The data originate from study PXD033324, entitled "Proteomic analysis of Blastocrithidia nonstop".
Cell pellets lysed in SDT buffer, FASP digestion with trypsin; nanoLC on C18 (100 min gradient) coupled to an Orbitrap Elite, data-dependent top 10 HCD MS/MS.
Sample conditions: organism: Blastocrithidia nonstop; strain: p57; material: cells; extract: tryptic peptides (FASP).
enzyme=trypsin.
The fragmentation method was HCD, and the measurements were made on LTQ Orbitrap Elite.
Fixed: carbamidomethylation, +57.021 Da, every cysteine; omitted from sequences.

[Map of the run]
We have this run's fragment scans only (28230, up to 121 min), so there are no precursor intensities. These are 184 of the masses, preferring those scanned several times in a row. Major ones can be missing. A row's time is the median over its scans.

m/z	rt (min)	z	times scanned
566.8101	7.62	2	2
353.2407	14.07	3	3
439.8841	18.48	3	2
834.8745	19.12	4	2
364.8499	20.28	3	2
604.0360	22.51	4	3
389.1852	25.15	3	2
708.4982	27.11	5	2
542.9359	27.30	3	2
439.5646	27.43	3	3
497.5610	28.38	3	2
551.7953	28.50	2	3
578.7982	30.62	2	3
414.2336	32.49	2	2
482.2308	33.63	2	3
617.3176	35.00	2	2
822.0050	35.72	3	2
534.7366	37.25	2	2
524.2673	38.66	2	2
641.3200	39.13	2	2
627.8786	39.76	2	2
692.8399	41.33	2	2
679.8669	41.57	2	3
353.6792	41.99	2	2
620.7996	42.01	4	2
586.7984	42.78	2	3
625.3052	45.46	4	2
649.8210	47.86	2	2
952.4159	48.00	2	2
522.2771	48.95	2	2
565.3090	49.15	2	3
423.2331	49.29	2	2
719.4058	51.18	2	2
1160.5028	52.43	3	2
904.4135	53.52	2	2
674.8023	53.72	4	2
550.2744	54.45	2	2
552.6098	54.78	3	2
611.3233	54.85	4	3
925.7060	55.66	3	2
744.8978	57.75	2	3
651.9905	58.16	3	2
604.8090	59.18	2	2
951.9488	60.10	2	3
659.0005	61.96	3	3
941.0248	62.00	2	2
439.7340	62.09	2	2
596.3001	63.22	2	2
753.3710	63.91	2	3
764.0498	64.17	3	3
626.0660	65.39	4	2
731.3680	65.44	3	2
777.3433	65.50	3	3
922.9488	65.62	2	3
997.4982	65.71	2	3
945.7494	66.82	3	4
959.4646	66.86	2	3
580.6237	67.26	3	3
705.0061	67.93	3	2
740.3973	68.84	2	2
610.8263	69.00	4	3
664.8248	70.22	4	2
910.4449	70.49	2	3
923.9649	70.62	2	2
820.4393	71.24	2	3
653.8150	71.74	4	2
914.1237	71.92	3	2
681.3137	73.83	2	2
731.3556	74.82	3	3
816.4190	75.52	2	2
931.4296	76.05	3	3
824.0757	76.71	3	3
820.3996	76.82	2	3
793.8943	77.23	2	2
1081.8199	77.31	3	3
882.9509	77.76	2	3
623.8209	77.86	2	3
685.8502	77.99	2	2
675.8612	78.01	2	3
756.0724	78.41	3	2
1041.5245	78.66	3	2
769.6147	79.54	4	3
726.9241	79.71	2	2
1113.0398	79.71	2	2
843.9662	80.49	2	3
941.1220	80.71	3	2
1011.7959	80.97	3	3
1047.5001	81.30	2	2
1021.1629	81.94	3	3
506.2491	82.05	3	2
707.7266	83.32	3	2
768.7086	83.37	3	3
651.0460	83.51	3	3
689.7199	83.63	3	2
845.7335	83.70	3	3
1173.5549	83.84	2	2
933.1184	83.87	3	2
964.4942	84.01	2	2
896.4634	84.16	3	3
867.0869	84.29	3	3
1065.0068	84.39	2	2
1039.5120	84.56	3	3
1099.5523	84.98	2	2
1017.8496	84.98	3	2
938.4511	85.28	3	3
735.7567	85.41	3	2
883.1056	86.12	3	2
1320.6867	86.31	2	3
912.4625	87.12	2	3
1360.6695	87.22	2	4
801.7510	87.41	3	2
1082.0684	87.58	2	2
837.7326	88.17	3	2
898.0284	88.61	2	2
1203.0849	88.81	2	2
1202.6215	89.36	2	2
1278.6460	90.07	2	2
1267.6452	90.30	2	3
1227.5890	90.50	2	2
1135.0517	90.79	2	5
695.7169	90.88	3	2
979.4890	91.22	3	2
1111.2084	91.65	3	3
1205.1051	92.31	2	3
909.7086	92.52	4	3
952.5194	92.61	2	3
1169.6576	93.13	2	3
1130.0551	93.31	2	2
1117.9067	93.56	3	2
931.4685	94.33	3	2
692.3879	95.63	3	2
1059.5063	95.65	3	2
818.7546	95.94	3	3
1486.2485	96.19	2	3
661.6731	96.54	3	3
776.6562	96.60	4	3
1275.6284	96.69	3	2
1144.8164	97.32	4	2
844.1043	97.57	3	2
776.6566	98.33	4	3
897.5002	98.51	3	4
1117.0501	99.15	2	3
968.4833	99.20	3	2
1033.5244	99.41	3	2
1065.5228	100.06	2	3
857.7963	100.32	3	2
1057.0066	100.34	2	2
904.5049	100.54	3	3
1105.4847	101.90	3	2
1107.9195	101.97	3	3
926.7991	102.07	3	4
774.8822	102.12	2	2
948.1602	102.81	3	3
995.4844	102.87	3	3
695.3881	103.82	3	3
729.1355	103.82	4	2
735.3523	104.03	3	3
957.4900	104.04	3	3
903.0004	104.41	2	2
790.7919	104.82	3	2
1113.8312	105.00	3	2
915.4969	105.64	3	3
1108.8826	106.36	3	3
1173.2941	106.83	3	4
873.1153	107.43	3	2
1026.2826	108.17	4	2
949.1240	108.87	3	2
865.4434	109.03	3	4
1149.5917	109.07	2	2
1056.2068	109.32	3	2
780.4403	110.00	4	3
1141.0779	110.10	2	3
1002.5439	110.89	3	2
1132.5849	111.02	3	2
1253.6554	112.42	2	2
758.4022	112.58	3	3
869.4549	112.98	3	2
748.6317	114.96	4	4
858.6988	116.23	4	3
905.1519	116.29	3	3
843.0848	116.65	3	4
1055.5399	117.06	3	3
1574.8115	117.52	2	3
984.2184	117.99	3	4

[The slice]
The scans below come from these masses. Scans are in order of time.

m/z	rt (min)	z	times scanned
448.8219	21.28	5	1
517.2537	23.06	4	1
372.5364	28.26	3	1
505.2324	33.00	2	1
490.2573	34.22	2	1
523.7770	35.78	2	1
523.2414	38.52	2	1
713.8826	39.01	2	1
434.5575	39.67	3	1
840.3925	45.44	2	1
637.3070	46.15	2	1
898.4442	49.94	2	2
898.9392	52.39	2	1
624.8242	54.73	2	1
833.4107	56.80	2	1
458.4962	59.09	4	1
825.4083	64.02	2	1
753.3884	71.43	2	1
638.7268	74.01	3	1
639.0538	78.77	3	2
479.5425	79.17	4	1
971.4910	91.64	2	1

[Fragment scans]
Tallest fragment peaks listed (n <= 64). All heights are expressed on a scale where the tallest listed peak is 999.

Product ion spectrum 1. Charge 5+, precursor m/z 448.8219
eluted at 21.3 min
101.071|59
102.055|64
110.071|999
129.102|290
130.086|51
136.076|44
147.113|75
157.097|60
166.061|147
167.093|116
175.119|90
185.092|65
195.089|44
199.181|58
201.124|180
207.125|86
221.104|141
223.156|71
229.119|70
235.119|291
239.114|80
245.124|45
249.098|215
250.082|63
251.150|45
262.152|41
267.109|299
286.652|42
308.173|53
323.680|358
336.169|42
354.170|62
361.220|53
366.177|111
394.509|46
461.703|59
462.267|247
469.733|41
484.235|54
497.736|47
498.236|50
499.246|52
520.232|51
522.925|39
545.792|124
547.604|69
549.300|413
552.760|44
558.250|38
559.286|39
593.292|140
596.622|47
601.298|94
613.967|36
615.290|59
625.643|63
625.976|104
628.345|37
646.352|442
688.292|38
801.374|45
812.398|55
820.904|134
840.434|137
Ion assignments:
- y_1+, 175.119
- y_2+, 262.152
- y_3+, 361.220
- y_4+, 462.267
- y_5+, 549.300
- y_6+, 646.352
- y_6++, 323.680
- y_8+, 840.434
- y_10++, 545.792
- y_16++, 820.904
- y_16+++, 547.604
- y_17+++, 593.292
- y_18+++, 625.643
- b_2+, 229.119
- b_3+, 366.177
- y_2-NH3+, 245.124
- y_6-H2O+, 628.345
- y_16-NH3++, 812.398
- a_2+, 201.124
- int PS-CO, 157.097
- int HG-CO, 167.093
- int PS, 185.092
- int HG, 195.089
- int HP-CO, 207.125
- int HI-CO, 223.156
- int HP, 235.119
- int EH-CO, 239.114
- int EH-H2O, 249.098
- int HI, 251.150
- int EH, 267.109
- int HIG, 308.173
- Imm-Q, 101.071
- Imm-E, 102.055
- Imm-H, 110.071
- y_18+++ iso1, 625.976
What it could be:
#1 VEHPHGGGNHQHIGHPSTVSR | 99%

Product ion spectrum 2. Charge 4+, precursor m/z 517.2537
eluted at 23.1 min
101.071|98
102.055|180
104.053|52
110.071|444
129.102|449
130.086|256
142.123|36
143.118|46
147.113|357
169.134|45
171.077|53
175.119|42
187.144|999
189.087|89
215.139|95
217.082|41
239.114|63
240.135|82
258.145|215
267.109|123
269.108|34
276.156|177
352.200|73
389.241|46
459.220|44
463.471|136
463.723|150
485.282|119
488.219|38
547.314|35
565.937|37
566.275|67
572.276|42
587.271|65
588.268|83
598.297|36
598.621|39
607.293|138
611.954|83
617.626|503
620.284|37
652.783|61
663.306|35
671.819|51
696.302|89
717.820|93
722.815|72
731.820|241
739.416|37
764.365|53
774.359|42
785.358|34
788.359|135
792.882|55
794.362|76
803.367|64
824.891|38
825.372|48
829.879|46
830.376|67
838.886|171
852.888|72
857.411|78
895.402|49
Ion assignments: nothing assigned
What it could be: no reliable match

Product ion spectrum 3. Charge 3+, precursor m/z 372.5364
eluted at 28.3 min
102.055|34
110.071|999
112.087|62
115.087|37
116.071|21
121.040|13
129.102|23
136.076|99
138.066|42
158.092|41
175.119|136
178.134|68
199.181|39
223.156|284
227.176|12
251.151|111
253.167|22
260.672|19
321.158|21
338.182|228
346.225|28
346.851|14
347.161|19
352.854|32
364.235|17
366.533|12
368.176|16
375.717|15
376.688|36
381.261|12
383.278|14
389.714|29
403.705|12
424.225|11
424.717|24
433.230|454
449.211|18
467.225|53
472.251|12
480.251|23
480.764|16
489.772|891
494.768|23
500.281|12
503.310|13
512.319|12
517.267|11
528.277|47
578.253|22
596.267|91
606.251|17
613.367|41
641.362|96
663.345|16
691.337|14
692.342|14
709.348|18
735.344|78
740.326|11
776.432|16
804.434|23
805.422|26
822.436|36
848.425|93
Ion assignments:
- y_1+, 175.119
- y_2+, 338.182
- y_3+, 467.225
- y_4+, 596.267
- y_5++, 376.688
- y_6++, 433.230
- y_7++, 489.772
- b_2+, 251.151
- b_3+, 364.235
- b_4++, 260.672
- b_6++, 389.714
- y_1-NH3+, 158.092
- y_2-NH3+, 321.158
- y_3-H2O+, 449.211
- y_4-H2O+, 578.253
- y_5-NH3+, 735.344
- y_5-NH3++, 368.176
- y_6-NH3+, 848.425
- y_6-H2O++, 424.225
- y_6-NH3++, 424.717
- y_7-H2O++, 480.764
- b_3-H2O+, 346.225
- b_4-NH3+, 503.310
- a_2+, 223.156
- p-H2O+++, 366.533
- int IL-CO, 199.181
- int IL, 227.176
- int ILR, 383.278
- int ILRE, 512.319
- int LREE, 528.277
- Imm-E, 102.055
- Imm-H, 110.071
- Imm-R-NH3, 112.087
- Imm-Y, 136.076
What it could be:
#1 HILREEYR | 99%

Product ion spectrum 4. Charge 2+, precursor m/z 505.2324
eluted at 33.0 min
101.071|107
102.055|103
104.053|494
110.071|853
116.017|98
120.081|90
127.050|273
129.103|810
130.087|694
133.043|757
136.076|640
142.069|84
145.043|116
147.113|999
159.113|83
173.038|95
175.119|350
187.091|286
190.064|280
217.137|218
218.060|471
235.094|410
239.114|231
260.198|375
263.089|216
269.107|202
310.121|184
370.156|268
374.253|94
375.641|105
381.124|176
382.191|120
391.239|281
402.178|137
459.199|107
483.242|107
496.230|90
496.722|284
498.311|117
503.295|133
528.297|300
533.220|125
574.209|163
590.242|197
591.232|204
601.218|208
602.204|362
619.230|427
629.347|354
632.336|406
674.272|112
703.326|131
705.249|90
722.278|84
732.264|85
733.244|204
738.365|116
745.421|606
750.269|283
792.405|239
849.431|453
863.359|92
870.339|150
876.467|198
Ion assignments:
- y_1+, 147.113
- y_2+, 260.198
- y_3+, 391.239
- y_4+, 528.297
- y_5+, 629.347
- y_6+, 792.405
- y_7+, 849.431
- b_2+, 218.060
- b_3+, 381.124
- b_5+, 619.230
- b_5++, 310.121
- b_6+, 750.269
- b_6++, 375.641
- b_7+, 863.359
- y_1-H2O+, 129.103
- y_1-NH3+, 130.087
- b_5-H2O+, 601.218
- b_6-H2O+, 732.264
- a_1+, 133.043
- a_2+, 190.064
- a_5+, 591.232
- a_6+, 722.278
- p-H2O++, 496.230
- p-NH3++, 496.722
- int TH, 239.114
- int HM, 269.107
- int THM, 370.156
- int HML, 382.191
- int YTH, 402.178
- int GYTH, 459.199
- int THML, 483.242
- int YTHM, 533.220
- Imm-M, 104.053
- Imm-H, 110.071
- Imm-Y, 136.076
What it could be:
#1 CGYTHMLK | 99%

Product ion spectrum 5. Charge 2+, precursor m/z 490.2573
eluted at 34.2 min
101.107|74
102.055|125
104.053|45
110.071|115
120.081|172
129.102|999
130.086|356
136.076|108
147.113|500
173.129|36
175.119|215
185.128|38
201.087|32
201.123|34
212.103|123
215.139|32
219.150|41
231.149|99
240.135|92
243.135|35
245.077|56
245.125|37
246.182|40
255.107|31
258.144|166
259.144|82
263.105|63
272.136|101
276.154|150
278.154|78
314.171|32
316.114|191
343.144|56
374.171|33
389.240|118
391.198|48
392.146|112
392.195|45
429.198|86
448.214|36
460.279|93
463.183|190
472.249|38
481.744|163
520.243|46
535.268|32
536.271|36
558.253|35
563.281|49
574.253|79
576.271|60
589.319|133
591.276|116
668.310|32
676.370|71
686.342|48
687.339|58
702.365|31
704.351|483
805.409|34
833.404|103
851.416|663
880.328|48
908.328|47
Ion assignments:
- y_1+, 147.113
- y_2+, 276.154
- y_3+, 389.240
- y_4+, 460.279
- y_5+, 589.319
- y_7+, 851.416
- b_3+, 391.198
- b_4+, 520.243
- b_5+, 591.276
- b_7+, 833.404
- y_1-H2O+, 129.102
- y_1-NH3+, 130.086
- y_2-H2O+, 258.144
- b_2-NH3+, 259.144
- b_3-NH3+, 374.171
- b_5-NH3+, 574.253
- b_6-H2O+, 686.342
- b_6-NH3+, 687.339
- a_1+, 101.107
- a_5+, 563.281
- a_7+, 805.409
- p-NH3++, 481.744
- int AI, 185.128
- int EA, 201.087
- int IE-CO, 215.139
- int IE, 243.135
- int DE, 245.077
- int FD, 263.105
- int EAI, 314.171
- int DEA, 316.114
- int FDE, 392.146
- int DEAI, 429.198
- int FDEA, 463.183
- Imm-E, 102.055
- Imm-F, 120.081
What it could be:
#1 KFDEAIEK | 99%

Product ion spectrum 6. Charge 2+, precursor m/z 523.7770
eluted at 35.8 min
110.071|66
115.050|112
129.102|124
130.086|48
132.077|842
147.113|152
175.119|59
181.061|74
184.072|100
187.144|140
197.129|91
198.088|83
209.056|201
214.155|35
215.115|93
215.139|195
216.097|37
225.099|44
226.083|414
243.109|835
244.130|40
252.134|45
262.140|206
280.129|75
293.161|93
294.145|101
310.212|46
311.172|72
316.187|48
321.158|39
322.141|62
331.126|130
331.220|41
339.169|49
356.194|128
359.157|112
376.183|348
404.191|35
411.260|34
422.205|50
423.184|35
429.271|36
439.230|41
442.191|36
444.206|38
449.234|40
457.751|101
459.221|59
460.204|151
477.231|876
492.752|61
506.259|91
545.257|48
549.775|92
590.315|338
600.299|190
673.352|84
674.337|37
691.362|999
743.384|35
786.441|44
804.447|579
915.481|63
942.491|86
Ion assignments:
- y_1+, 147.113
- y_2+, 262.140
- y_3+, 376.183
- y_4+, 477.231
- y_5+, 590.315
- y_6+, 691.362
- y_7+, 804.447
- b_2+, 243.109
- b_3+, 356.194
- y_1-H2O+, 129.102
- y_1-NH3+, 130.086
- y_2-H2O+, 244.130
- y_3-NH3+, 359.157
- y_4-H2O+, 459.221
- y_4-NH3+, 460.204
- y_6-H2O+, 673.352
- y_6-NH3+, 674.337
- y_7-H2O+, 786.441
- y_8-NH3+, 915.481
- y_8-H2O++, 457.751
- b_2-H2O+, 225.099
- b_2-NH3+, 226.083
- b_3-NH3+, 339.169
- b_4-H2O+, 439.230
- a_2+, 215.115
- int IT-CO, 187.144
- int IT-H2O, 197.129
- int TN-H2O, 198.088
- int IT, 215.139
- int TN, 216.097
- int TIT, 316.187
- int TND, 331.126
- int ITIT, 429.271
- int ITND, 444.206
What it could be:
#1 NQITITNDK | 99%

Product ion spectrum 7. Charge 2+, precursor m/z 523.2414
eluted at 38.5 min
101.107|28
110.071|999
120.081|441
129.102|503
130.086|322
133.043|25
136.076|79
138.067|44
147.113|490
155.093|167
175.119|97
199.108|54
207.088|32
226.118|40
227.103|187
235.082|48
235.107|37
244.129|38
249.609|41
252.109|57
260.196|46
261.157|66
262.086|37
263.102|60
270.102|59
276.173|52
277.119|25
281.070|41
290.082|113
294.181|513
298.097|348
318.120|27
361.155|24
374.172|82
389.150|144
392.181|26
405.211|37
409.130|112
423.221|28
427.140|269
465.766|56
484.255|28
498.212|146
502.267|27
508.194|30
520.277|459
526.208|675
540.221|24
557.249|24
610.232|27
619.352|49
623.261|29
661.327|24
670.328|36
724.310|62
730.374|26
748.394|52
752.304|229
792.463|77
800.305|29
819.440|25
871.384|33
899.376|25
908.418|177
Ion assignments:
- y_1+, 147.113
- y_2+, 294.181
- y_3+, 423.221
- y_4+, 520.277
- y_5+, 619.352
- y_6+, 748.394
- y_7+, 908.418
- b_2+, 298.097
- b_3+, 427.140
- b_4+, 526.208
- b_5+, 623.261
- b_6+, 752.304
- b_7+, 899.376
- y_1-H2O+, 129.102
- y_1-NH3+, 130.086
- y_2-H2O+, 276.173
- y_3-H2O+, 405.211
- y_4-H2O+, 502.267
- y_6-H2O+, 730.374
- b_3-H2O+, 409.130
- b_4-H2O+, 508.194
- a_2+, 270.102
- a_4+, 498.212
- a_6+, 724.310
- a_7+, 871.384
- int PE-CO, 199.108
- int PE, 227.103
- int CE-CO, 262.086
- int EF, 277.119
- int CE, 290.082
- int PEF, 374.172
- int CEV, 389.150
- Imm-K, 101.107
- Imm-H, 110.071
- Imm-F, 120.081
- Imm-C(cam), 133.043
What it could be:
#1 HCEVPEFK | 99%

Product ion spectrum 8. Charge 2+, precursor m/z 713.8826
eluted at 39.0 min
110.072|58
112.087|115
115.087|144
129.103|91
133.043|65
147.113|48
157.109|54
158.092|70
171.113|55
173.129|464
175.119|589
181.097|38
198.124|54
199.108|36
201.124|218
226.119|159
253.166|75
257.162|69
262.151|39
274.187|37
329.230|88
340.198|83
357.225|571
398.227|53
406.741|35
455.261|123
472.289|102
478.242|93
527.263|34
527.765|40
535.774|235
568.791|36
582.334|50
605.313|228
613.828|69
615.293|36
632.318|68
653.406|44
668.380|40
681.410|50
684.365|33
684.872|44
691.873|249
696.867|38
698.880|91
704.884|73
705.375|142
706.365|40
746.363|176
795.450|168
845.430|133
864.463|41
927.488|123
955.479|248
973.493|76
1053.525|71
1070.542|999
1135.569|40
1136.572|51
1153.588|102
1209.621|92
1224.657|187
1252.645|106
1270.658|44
Ion assignments:
- y_1+, 175.119
- y_2+, 274.187
- y_4+, 472.289
- y_5+, 632.318
- y_6+, 746.363
- y_7+, 845.430
- y_8+, 973.493
- y_9+, 1070.542
- y_9++, 535.774
- y_10++, 613.828
- b_2+, 201.124
- b_3+, 357.225
- b_5+, 582.334
- b_6+, 681.410
- b_7+, 795.450
- b_7++, 398.227
- b_8+, 955.479
- b_8++, 478.242
- b_10+, 1153.588
- b_11+, 1252.645
- y_1-H2O+, 157.109
- y_1-NH3+, 158.092
- y_2-NH3+, 257.162
- y_4-NH3+, 455.261
- y_5-NH3+, 615.293
- y_9-NH3+, 1053.525
- y_9-NH3++, 527.263
- y_10-NH3+, 1209.621
- y_10-NH3++, 605.313
- b_3-NH3+, 340.198
- b_10-H2O+, 1135.569
- a_2+, 173.129
- a_3+, 329.230
- a_6+, 653.406
- a_8+, 927.488
- a_11+, 1224.657
- p-H2O++, 704.884
- p-NH3++, 705.375
- int PT-CO, 171.113
- int PT-H2O, 181.097
- int PQ-CO, 198.124
- int PT, 199.108
- int PQ, 226.119
- Imm-R-NH3, 112.087
- Imm-C(cam), 133.043
- y_9-NH3++ iso1, 527.765
- b_10-H2O+ iso1, 1136.572
What it could be:
#1 SLRPQVNCPTVR | 99%

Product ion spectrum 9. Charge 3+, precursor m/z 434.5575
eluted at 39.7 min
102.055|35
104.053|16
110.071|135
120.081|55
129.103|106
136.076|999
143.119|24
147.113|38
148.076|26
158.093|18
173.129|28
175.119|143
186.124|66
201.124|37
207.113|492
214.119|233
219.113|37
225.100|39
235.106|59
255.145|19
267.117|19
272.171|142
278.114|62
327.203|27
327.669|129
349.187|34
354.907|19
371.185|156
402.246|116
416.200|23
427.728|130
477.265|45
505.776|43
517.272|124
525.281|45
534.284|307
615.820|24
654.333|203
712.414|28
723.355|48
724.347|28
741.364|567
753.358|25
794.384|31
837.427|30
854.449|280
Ion assignments:
- y_1+, 175.119
- y_3+, 402.246
- y_4+, 517.272
- y_5+, 654.333
- y_5++, 327.669
- y_6+, 741.364
- y_6++, 371.185
- y_7+, 854.449
- y_7++, 427.728
- y_8++, 477.265
- y_9++, 505.776
- y_10++, 534.284
- y_11++, 615.820
- b_2+, 235.106
- y_1-NH3+, 158.093
- y_6-H2O+, 723.355
- y_7-NH3+, 837.427
- y_10-H2O++, 525.281
- a_2+, 207.113
- int LS-CO, 173.129
- int LS, 201.124
- int GGV, 214.119
- int SH, 225.100
- int YGG, 278.114
- int GGVL, 327.203
- Imm-H, 110.071
- Imm-Y, 136.076
What it could be:
#1 AYGGVLSHDQVR | 99%

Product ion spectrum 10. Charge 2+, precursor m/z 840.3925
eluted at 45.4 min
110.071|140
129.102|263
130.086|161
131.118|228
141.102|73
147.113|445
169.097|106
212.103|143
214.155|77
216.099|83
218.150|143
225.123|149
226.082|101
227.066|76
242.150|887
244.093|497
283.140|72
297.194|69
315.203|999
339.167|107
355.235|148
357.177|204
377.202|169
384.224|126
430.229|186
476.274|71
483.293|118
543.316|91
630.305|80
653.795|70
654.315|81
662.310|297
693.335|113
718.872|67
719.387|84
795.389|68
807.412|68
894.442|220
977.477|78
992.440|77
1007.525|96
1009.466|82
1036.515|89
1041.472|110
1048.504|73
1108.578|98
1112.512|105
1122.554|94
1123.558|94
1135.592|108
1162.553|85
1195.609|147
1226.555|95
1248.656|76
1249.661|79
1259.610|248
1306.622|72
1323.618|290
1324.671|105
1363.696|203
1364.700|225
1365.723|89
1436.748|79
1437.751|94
Ion assignments:
- y_1+, 147.113
- y_3+, 377.202
- y_4+, 476.274
- y_7+, 807.412
- y_8+, 894.442
- y_9+, 1041.472
- y_10+, 1112.512
- y_11+, 1226.555
- y_12+, 1323.618
- y_12++, 662.310
- b_2+, 244.093
- b_3+, 357.177
- y_1-H2O+, 129.102
- y_1-NH3+, 130.086
- y_9-CH4SO+, 977.477
- y_11-CH4SO+, 1162.553
- y_12-CH4SO+, 1259.610
- y_12-CH4SO++, 630.305
- y_12-NH3++, 653.795
- b_2-H2O+, 226.082
- b_2-NH3+, 227.066
- b_3-H2O+, 339.167
- a_2+, 216.099
- int PNA, 283.140
What it could be:
#1 QDLPNAM[Oxidation]STTEVTEK | 99%

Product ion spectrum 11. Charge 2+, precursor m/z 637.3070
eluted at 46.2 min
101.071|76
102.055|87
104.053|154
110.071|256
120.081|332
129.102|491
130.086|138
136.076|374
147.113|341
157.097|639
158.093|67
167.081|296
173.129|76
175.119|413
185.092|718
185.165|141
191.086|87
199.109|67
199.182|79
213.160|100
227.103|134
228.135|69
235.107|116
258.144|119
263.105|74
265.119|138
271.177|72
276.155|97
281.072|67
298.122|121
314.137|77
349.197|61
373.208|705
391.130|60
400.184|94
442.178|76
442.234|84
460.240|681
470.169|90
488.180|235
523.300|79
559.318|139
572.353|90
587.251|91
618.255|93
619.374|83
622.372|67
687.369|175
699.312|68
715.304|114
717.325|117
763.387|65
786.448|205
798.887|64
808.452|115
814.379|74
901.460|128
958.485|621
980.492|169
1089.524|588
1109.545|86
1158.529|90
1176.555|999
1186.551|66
Ion assignments:
- y_1+, 147.113
- y_2+, 276.155
- y_3+, 373.208
- y_4+, 460.240
- y_6+, 687.369
- y_8+, 901.460
- y_9+, 958.485
- y_10+, 1089.524
- y_11+, 1176.555
- b_2+, 185.092
- b_5+, 488.180
- b_6+, 587.251
- b_7+, 715.304
- b_8+, 814.379
- y_1-H2O+, 129.102
- y_1-NH3+, 130.086
- y_2-H2O+, 258.144
- y_4-H2O+, 442.234
- b_2-H2O+, 167.081
- b_3-H2O+, 298.122
- b_5-H2O+, 470.169
- a_2+, 157.097
- int PE-CO, 199.109
- int PE, 227.103
- int VQ, 228.135
- int SPE, 314.137
- int SMGD, 391.130
- int GDVQ, 400.184
- Imm-Q, 101.071
- Imm-E, 102.055
- Imm-M, 104.053
What it could be:
#1 PSMGDVQVSPEK | 99%

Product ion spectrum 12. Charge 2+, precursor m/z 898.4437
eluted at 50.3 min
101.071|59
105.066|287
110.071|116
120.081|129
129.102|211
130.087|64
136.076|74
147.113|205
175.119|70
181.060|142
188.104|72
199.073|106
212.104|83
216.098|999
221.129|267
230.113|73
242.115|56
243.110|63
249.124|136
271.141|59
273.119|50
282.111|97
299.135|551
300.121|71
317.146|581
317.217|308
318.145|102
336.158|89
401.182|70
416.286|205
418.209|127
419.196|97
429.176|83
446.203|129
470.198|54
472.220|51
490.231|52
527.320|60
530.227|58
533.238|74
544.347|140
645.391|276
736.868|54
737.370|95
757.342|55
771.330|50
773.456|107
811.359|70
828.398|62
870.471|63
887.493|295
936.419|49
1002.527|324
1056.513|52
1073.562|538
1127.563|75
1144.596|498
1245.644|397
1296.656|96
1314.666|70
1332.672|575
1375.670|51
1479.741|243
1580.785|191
Ion assignments:
- y_1+, 147.113
- y_3+, 317.217
- y_4+, 416.286
- y_5+, 544.347
- y_6+, 645.391
- y_7+, 773.456
- y_8+, 887.493
- y_9+, 1002.527
- y_10+, 1073.562
- y_11+, 1144.596
- y_12+, 1245.644
- y_13+, 1332.672
- y_14+, 1479.741
- y_15+, 1580.785
- b_2+, 216.098
- b_3+, 317.146
- y_1-H2O+, 129.102
- y_1-NH3+, 130.087
- y_5-NH3+, 527.320
- y_8-NH3+, 870.471
- y_11-NH3+, 1127.563
- y_13-H2O+, 1314.666
- b_2-NH3+, 199.073
- b_3-H2O+, 299.135
- b_3-NH3+, 300.121
- b_4-H2O+, 446.203
- b_5-H2O+, 533.238
- a_2+, 188.104
- int QT-H2O, 212.104
- int TF-CO, 221.129
- int QT, 230.113
- int NQ, 243.110
- int TF, 249.124
- int TFS-H2O, 318.145
- int TFS, 336.158
- int ADNQ, 429.176
- Imm-Q, 101.071
- Imm-F, 120.081
What it could be:
#1 SQTFSTAADNQTQVGIK | 99%

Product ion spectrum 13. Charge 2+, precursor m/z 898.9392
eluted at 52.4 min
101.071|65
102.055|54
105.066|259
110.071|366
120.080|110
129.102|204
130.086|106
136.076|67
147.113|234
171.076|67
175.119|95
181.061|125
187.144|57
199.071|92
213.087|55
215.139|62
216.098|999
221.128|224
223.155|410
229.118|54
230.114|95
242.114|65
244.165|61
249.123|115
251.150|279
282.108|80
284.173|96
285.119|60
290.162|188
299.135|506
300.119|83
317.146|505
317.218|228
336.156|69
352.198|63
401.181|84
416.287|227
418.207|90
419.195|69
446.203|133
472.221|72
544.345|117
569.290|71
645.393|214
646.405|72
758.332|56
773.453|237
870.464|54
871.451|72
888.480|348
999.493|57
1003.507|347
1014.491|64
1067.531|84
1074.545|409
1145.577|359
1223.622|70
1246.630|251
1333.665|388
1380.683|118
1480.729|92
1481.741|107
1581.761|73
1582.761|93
Compared with scan 12, the neutral mass is about 0.99 Da heavier. The peaks in common include scan 12's b_2+, b_3+, y_1+, y_3+, y_4+, y_5+, y_6+ and y_7+. Moved by the same mass: that scan's y_8+ to 888.480, y_9+ to 1003.507, y_10+ to 1074.545, y_11+ to 1145.577, y_12+ to 1246.630.
Ion assignments:
- y_1+, 147.113
- y_3+, 317.218
- y_4+, 416.287
- y_5+, 544.345
- y_6+, 645.393
- y_7+, 773.453
- y_8+, 888.480
- y_9+, 1003.507
- y_10+, 1074.545
- y_11+, 1145.577
- y_12+, 1246.630
- y_13+, 1333.665
- y_14+, 1480.729
- b_2+, 216.098
- b_3+, 317.146
- y_1-H2O+, 129.102
- y_1-NH3+, 130.086
- y_8-H2O+, 870.464
- y_8-NH3+, 871.451
- b_2-NH3+, 199.071
- b_3-H2O+, 299.135
- b_3-NH3+, 300.119
- b_4-H2O+, 446.203
- int TF-CO, 221.128
- int QT, 230.114
- int TF, 249.123
- int TFS, 336.156
- Imm-Q, 101.071
- Imm-F, 120.080
- y_14+ iso1, 1481.741
What it could be:
#1 SQTFSTAADN[Deamidated]QTQVGIK | 98%

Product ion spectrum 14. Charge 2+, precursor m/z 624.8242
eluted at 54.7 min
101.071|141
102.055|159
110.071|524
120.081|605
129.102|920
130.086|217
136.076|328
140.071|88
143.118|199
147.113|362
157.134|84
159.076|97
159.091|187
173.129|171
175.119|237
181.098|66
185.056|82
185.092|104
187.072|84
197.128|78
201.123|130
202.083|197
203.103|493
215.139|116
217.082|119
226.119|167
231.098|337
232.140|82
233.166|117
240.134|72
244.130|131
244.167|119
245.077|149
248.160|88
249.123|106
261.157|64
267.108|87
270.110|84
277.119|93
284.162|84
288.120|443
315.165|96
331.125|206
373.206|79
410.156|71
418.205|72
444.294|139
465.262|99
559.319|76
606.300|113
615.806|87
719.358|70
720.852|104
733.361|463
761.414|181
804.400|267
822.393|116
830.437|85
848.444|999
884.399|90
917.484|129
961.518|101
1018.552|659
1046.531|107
Ion assignments:
- y_1+, 175.119
- y_2+, 232.140
- y_4+, 444.294
- y_5+, 559.319
- y_7+, 761.414
- y_8+, 848.444
- y_10+, 1018.552
- b_2+, 231.098
- b_3+, 288.120
- y_8-H2O+, 830.437
- b_3-H2O+, 270.110
- a_2+, 203.103
- Imm-E, 102.055
What it could be:
#1 TEGISTTDLVGR | 99%

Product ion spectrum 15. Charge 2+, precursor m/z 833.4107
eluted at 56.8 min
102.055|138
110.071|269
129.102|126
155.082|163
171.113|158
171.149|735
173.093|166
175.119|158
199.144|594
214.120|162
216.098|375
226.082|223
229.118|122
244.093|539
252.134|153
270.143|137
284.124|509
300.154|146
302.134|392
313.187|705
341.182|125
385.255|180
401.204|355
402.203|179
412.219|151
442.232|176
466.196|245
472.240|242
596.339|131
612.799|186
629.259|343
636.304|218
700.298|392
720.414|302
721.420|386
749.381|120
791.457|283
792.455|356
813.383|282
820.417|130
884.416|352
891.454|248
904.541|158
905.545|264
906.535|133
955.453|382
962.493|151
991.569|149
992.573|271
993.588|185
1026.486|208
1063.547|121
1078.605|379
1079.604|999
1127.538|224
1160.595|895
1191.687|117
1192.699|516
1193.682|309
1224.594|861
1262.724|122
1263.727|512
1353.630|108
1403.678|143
Ion assignments:
- y_4+, 466.196
- y_5+, 629.259
- y_6+, 700.298
- y_7+, 813.383
- y_8+, 884.416
- y_9+, 955.453
- y_10+, 1026.486
- y_11+, 1127.538
- y_12+, 1224.594
- y_12++, 612.799
- y_13+, 1353.630
- b_2+, 199.144
- b_3+, 313.187
- b_4+, 442.232
- y_1-H2O+, 129.102
- y_7-CH4SO+, 749.381
- y_8-CH4SO+, 820.417
- y_9-CH4SO+, 891.454
- y_10-CH4SO+, 962.493
- y_11-CH4SO+, 1063.547
- y_12-CH4SO+, 1160.595
- y_14-CH4SO+, 1403.678
- a_2+, 171.149
- int AAA, 214.120
- int PTA-H2O, 252.134
- int PTA, 270.143
- int PTAA, 341.182
- int PTAAA, 412.219
- Imm-E, 102.055
What it could be:
#1 VVNEPTAAALAYGM[Oxidation]DK | 99%

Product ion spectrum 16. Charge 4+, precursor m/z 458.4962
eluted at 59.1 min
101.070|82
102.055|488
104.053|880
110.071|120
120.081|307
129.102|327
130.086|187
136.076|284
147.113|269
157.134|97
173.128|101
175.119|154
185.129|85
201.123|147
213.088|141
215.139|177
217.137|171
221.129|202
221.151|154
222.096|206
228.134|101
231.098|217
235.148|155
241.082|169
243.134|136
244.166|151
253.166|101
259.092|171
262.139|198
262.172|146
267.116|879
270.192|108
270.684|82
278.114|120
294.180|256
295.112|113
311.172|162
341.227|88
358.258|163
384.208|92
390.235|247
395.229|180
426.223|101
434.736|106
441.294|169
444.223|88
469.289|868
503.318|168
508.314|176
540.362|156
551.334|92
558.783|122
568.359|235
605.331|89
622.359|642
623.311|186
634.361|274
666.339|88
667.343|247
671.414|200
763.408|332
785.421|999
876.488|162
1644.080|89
Ion assignments:
- y_1+, 147.113
- y_2+, 262.139
- y_3+, 390.235
- y_4+, 503.318
- y_5+, 634.361
- y_6+, 763.408
- y_7+, 876.488
- b_2+, 270.192
- b_3+, 341.227
- b_4+, 469.289
- b_4++, 235.148
- b_5+, 568.359
- b_13++, 785.421
- y_1-H2O+, 129.102
- y_1-NH3+, 130.086
- y_9-H2O++, 558.783
- y_10-H2O++, 623.311
- b_2-NH3+, 253.166
- b_5-NH3+, 551.334
- a_4+, 441.294
- a_5+, 540.362
- Imm-Q, 101.070
- Imm-E, 102.055
- Imm-M, 104.053
What it could be:
#1 LRAQVEEELEMLKDK | 99%

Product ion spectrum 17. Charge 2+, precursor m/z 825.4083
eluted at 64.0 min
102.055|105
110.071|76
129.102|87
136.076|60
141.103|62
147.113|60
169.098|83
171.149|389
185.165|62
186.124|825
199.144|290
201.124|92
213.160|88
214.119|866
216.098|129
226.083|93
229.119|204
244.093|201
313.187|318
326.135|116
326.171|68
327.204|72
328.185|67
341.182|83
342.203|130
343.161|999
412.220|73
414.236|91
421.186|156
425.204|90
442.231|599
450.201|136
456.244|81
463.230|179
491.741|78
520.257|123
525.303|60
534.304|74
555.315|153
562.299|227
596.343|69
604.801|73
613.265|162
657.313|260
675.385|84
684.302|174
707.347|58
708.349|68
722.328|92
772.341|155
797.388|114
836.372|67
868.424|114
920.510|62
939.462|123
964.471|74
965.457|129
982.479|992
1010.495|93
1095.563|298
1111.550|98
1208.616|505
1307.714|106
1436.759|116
Compared with scan 15, the neutral mass is about 16.00 Da lighter. The peaks in common include that scan's b_2+, b_3+ and b_4+. Shifted by that mass: that scan's y_4+ to 450.201, y_5+ to 613.265, y_6+ to 684.302, y_7+ to 797.388, y_8+ to 868.424.
Ion assignments:
- y_1+, 147.113
- y_4+, 450.201
- y_5+, 613.265
- y_6+, 684.302
- y_7+, 797.388
- y_8+, 868.424
- y_9+, 939.462
- y_10+, 1010.495
- y_11+, 1111.550
- y_12++, 604.801
- b_2+, 199.144
- b_3+, 313.187
- b_4+, 442.231
- y_1-H2O+, 129.102
- b_4-NH3+, 425.204
- a_2+, 171.149
- a_4+, 414.236
- int AAA, 214.119
- int AAAL, 327.204
- int PTAA, 341.182
- int VNE, 343.161
- int PTAAA, 412.220
- int PTAAAL, 525.303
- Imm-E, 102.055
- Imm-Y, 136.076
What it could be:
#1 VVNEPTAAALAYGMDK | 90%

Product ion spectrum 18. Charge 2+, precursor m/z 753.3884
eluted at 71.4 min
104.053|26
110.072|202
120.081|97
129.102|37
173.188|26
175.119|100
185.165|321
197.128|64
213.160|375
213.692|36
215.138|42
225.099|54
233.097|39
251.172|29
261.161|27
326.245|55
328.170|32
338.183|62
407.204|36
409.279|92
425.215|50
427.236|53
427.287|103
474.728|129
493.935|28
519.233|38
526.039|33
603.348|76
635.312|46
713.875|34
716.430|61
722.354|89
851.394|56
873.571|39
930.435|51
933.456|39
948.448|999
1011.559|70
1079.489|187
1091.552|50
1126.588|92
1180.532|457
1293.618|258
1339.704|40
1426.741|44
Ion assignments:
- y_1+, 175.119
- y_6+, 722.354
- y_7+, 851.394
- y_8+, 948.448
- y_8++, 474.728
- y_9+, 1079.489
- y_10+, 1180.532
- y_11+, 1293.618
- b_2+, 213.160
- b_3+, 326.245
- y_8-H2O+, 930.435
- b_4-H2O+, 409.279
- a_2+, 185.165
- int IT-H2O, 197.128
- int IT, 215.138
- int TM, 233.097
- Imm-M, 104.053
What it could be:
#1 VIITMPESMSLER | 99%

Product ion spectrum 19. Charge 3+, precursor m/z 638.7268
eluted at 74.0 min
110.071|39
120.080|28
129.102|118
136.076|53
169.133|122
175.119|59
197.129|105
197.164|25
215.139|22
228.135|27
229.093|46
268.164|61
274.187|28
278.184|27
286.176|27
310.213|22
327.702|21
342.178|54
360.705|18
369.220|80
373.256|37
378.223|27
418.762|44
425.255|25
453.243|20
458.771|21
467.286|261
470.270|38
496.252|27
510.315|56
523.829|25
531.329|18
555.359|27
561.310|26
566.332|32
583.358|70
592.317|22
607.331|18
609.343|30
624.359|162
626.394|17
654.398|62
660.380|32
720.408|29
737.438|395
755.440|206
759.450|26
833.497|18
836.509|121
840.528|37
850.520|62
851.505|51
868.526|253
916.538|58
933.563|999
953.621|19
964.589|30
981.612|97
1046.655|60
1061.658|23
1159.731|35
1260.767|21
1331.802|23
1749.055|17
Ion assignments:
- y_1+, 175.119
- y_2+, 274.187
- y_3+, 373.256
- y_4+, 510.315
- y_5+, 624.359
- y_6+, 737.438
- y_6++, 369.220
- y_7+, 836.509
- y_7++, 418.762
- y_8+, 933.563
- y_8++, 467.286
- y_9+, 1046.655
- y_9++, 523.829
- y_10+, 1159.731
- y_11+, 1260.767
- y_12+, 1331.802
- b_4+, 470.270
- b_5+, 583.358
- b_6+, 654.398
- b_6++, 327.702
- b_7+, 755.440
- b_7++, 378.223
- b_8+, 868.526
- b_9+, 981.612
- y_5-NH3+, 607.331
- y_6-NH3+, 720.408
- y_6-NH3++, 360.705
- y_8-NH3+, 916.538
- y_8-NH3++, 458.771
- b_4-NH3+, 453.243
- b_5-NH3+, 566.332
- b_8-H2O+, 850.520
- b_8-NH3+, 851.505
- b_9-NH3+, 964.589
- b_10-NH3++, 531.329
- a_5+, 555.359
- a_6+, 626.394
- a_8+, 840.528
- a_9+, 953.621
- int PV-CO, 169.133
- int PV, 197.129
- int TL, 215.139
- int IN, 228.135
- int NN, 229.093
- int IAT-H2O, 268.164
- int IAT, 286.176
- int LPV, 310.213
- int INN, 342.178
- int PVLNH, 561.310
- int PVLNHV, 660.380
- Imm-H, 110.071
What it could be:
#1 KINNIATLLPVLNHVVR | 99%

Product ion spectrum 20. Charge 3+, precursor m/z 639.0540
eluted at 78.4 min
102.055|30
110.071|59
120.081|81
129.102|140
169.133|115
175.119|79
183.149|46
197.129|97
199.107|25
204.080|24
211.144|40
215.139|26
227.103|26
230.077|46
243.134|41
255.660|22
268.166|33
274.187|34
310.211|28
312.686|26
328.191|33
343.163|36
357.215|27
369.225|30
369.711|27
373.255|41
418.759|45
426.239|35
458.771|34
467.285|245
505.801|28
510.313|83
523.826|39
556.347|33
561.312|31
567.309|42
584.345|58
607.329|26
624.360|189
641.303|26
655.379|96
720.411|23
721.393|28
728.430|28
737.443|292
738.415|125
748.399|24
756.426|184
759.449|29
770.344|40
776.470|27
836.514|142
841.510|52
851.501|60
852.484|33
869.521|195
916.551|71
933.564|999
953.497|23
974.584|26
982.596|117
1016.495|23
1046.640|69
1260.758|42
Compared with scan 19, this peptide measures about 0.98 Da heavier. Shared peaks include scan 19's y_6++, y_7+, y_7++, y_8+, y_8++, y_9+, y_9++ and y_11+. Shifted by that mass, divided by the ion's charge: scan 19's b_5+ to 584.345, b_6+ to 655.379, b_6++ to 328.191, b_7+ to 756.426, b_8+ to 869.521.
Ion assignments:
- y_1+, 175.119
- y_2+, 274.187
- y_3+, 373.255
- y_4+, 510.313
- y_4++, 255.660
- y_5+, 624.360
- y_5++, 312.686
- y_6+, 737.443
- y_6++, 369.225
- y_7+, 836.514
- y_7++, 418.759
- y_8+, 933.564
- y_8++, 467.285
- y_9+, 1046.640
- y_9++, 523.826
- y_11+, 1260.758
- b_3+, 357.215
- b_5+, 584.345
- b_6+, 655.379
- b_6++, 328.191
- b_7+, 756.426
- b_8+, 869.521
- b_9+, 982.596
- y_5-NH3+, 607.329
- y_6-NH3+, 720.411
- y_8-NH3+, 916.551
- y_8-NH3++, 458.771
- b_5-NH3+, 567.309
- b_7-H2O+, 738.415
- b_7-H2O++, 369.711
- b_8-H2O+, 851.501
- b_8-NH3+, 852.484
- a_5+, 556.347
- a_7+, 728.430
- a_8+, 841.510
- int PV-CO, 169.133
- int LP-CO, 183.149
- int PV, 197.129
- int LP, 211.144
- int TL, 215.139
- int N[Deamidated]N, 230.077
- int LPV, 310.211
- int IN[Deamidated]N, 343.163
- int PVLNH, 561.312
- Imm-H, 110.071
What it could be:
#1 KIN[Deamidated]NIATLLPVLNHVVR | 95%

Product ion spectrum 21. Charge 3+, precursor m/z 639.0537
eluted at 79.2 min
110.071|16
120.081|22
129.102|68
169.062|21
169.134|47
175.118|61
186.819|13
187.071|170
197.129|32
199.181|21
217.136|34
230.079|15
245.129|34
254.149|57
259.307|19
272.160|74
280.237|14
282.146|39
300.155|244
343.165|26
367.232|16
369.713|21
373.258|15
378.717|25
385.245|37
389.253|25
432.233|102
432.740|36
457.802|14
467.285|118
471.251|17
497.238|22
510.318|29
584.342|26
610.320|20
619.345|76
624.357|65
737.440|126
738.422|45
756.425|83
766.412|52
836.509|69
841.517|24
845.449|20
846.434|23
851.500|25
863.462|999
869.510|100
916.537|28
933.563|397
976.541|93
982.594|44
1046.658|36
Same precursor as scan 20. A modification may sit on another residue here, which would move the fragments between the two sites. Recurring here: scan 20's y_3+, y_4+, y_5+, y_6+, y_7+, y_8+, y_8++ and y_9+.
Ion assignments:
- y_1+, 175.118
- y_3+, 373.258
- y_4+, 510.318
- y_5+, 624.357
- y_6+, 737.440
- y_7+, 836.509
- y_8+, 933.563
- y_8++, 467.285
- y_9+, 1046.658
- b_4+, 471.251
- b_5+, 584.342
- b_7+, 756.425
- b_7++, 378.717
- b_8+, 869.510
- b_9+, 982.594
- y_8-NH3+, 916.537
- b_7-H2O+, 738.422
- b_7-H2O++, 369.713
- b_8-H2O+, 851.500
- a_8+, 841.517
- int N[Deamidated]IA, 300.155
- Imm-H, 110.071
What it could be:
#1 KINN[Deamidated]IATLLPVLNHVVR | 50%
#2 KIN[Deamidated]NIATLLPVLNHVVR | 45%

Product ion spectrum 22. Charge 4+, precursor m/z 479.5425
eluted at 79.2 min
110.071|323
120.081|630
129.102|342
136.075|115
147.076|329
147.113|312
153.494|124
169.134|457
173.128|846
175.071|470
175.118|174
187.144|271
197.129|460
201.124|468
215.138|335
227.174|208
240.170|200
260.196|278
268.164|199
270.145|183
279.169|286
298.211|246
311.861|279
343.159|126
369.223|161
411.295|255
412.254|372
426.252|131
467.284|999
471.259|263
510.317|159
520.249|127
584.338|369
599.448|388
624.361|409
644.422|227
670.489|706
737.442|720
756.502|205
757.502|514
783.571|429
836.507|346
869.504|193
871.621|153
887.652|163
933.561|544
Ion assignments:
- y_1+, 175.118
- y_4+, 510.317
- y_5+, 624.361
- y_6+, 737.442
- y_6++, 369.223
- y_7+, 836.507
- y_8+, 933.561
- y_8++, 467.284
- y_8+++, 311.861
- b_4+, 471.259
- b_5+, 584.338
- b_8+, 869.504
- b_8-H2O++, 426.252
- int IN[Deamidated]N, 343.159
- Imm-H, 110.071
What it could be:
#1 KIN[Deamidated]NIATLLPVLNHVVR | 50%
#2 KINN[Deamidated]IATLLPVLNHVVR | 50%

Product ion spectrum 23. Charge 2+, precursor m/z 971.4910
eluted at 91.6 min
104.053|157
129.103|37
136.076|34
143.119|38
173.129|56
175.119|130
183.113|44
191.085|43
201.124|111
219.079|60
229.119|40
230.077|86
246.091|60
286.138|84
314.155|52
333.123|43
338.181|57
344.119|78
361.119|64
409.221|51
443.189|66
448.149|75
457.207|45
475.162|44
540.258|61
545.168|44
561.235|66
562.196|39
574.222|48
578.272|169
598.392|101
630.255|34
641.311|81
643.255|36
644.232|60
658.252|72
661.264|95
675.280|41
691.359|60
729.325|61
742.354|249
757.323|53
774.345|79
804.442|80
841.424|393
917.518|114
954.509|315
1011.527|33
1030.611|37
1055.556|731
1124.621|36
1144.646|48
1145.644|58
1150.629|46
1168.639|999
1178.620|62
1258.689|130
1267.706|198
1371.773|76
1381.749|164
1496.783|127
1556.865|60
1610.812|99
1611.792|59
Ion assignments:
- y_1+, 175.119
- y_2+, 338.181
- y_3+, 409.221
- y_4+, 540.258
- y_5+, 641.311
- y_6+, 742.354
- y_7+, 841.424
- y_8+, 954.509
- y_9+, 1055.556
- y_10+, 1168.639
- y_11+, 1267.706
- y_12+, 1381.749
- y_13+, 1496.783
- y_14+, 1610.812
- b_2+, 201.124
- b_5+, 561.235
- b_6+, 675.280
- b_7+, 774.345
- y_10-H2O+, 1150.629
- b_2-H2O+, 183.113
- b_3-H2O+, 314.155
- b_6-NH3+, 658.252
- b_7-NH3+, 757.323
- a_2+, 173.129
- int SM-CO, 191.085
- int SM, 219.079
- int ND, 230.077
- int MN, 246.091
- int SMN, 333.123
- int NDN, 344.119
- int MND, 361.119
- int NDNV, 443.189
- int SMND, 448.149
- int MNDN, 475.162
- Imm-M, 104.053
- Imm-Y, 136.076
What it could be:
#1 ISMNDNVLTIVTTMAYR | 99%

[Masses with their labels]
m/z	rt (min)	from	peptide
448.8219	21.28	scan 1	VEHPHGGGNHQHIGHPSTVSR
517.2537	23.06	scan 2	unassigned
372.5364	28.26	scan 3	HILREEYR
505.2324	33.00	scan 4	CGYTHMLK
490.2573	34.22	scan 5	KFDEAIEK
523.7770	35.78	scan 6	NQITITNDK
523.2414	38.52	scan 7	HCEVPEFK
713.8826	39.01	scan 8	SLRPQVNCPTVR
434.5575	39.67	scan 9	AYGGVLSHDQVR
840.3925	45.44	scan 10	QDLPNAM[Oxidation]STTEVTEK
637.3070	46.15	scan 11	PSMGDVQVSPEK
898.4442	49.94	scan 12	SQTFSTAADNQTQVGIK
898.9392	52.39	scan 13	SQTFSTAADN[Deamidated]QTQVGIK
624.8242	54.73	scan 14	TEGISTTDLVGR
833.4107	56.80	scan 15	VVNEPTAAALAYGM[Oxidation]DK
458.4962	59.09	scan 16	LRAQVEEELEMLKDK
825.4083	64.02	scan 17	VVNEPTAAALAYGMDK
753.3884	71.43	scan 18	VIITMPESMSLER
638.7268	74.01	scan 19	KINNIATLLPVLNHVVR
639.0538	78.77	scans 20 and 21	KIN[Deamidated]NIATLLPVLNHVVR
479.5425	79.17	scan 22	KIN[Deamidated]NIATLLPVLNHVVR (site uncertain)
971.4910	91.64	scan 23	ISMNDNVLTIVTTMAYR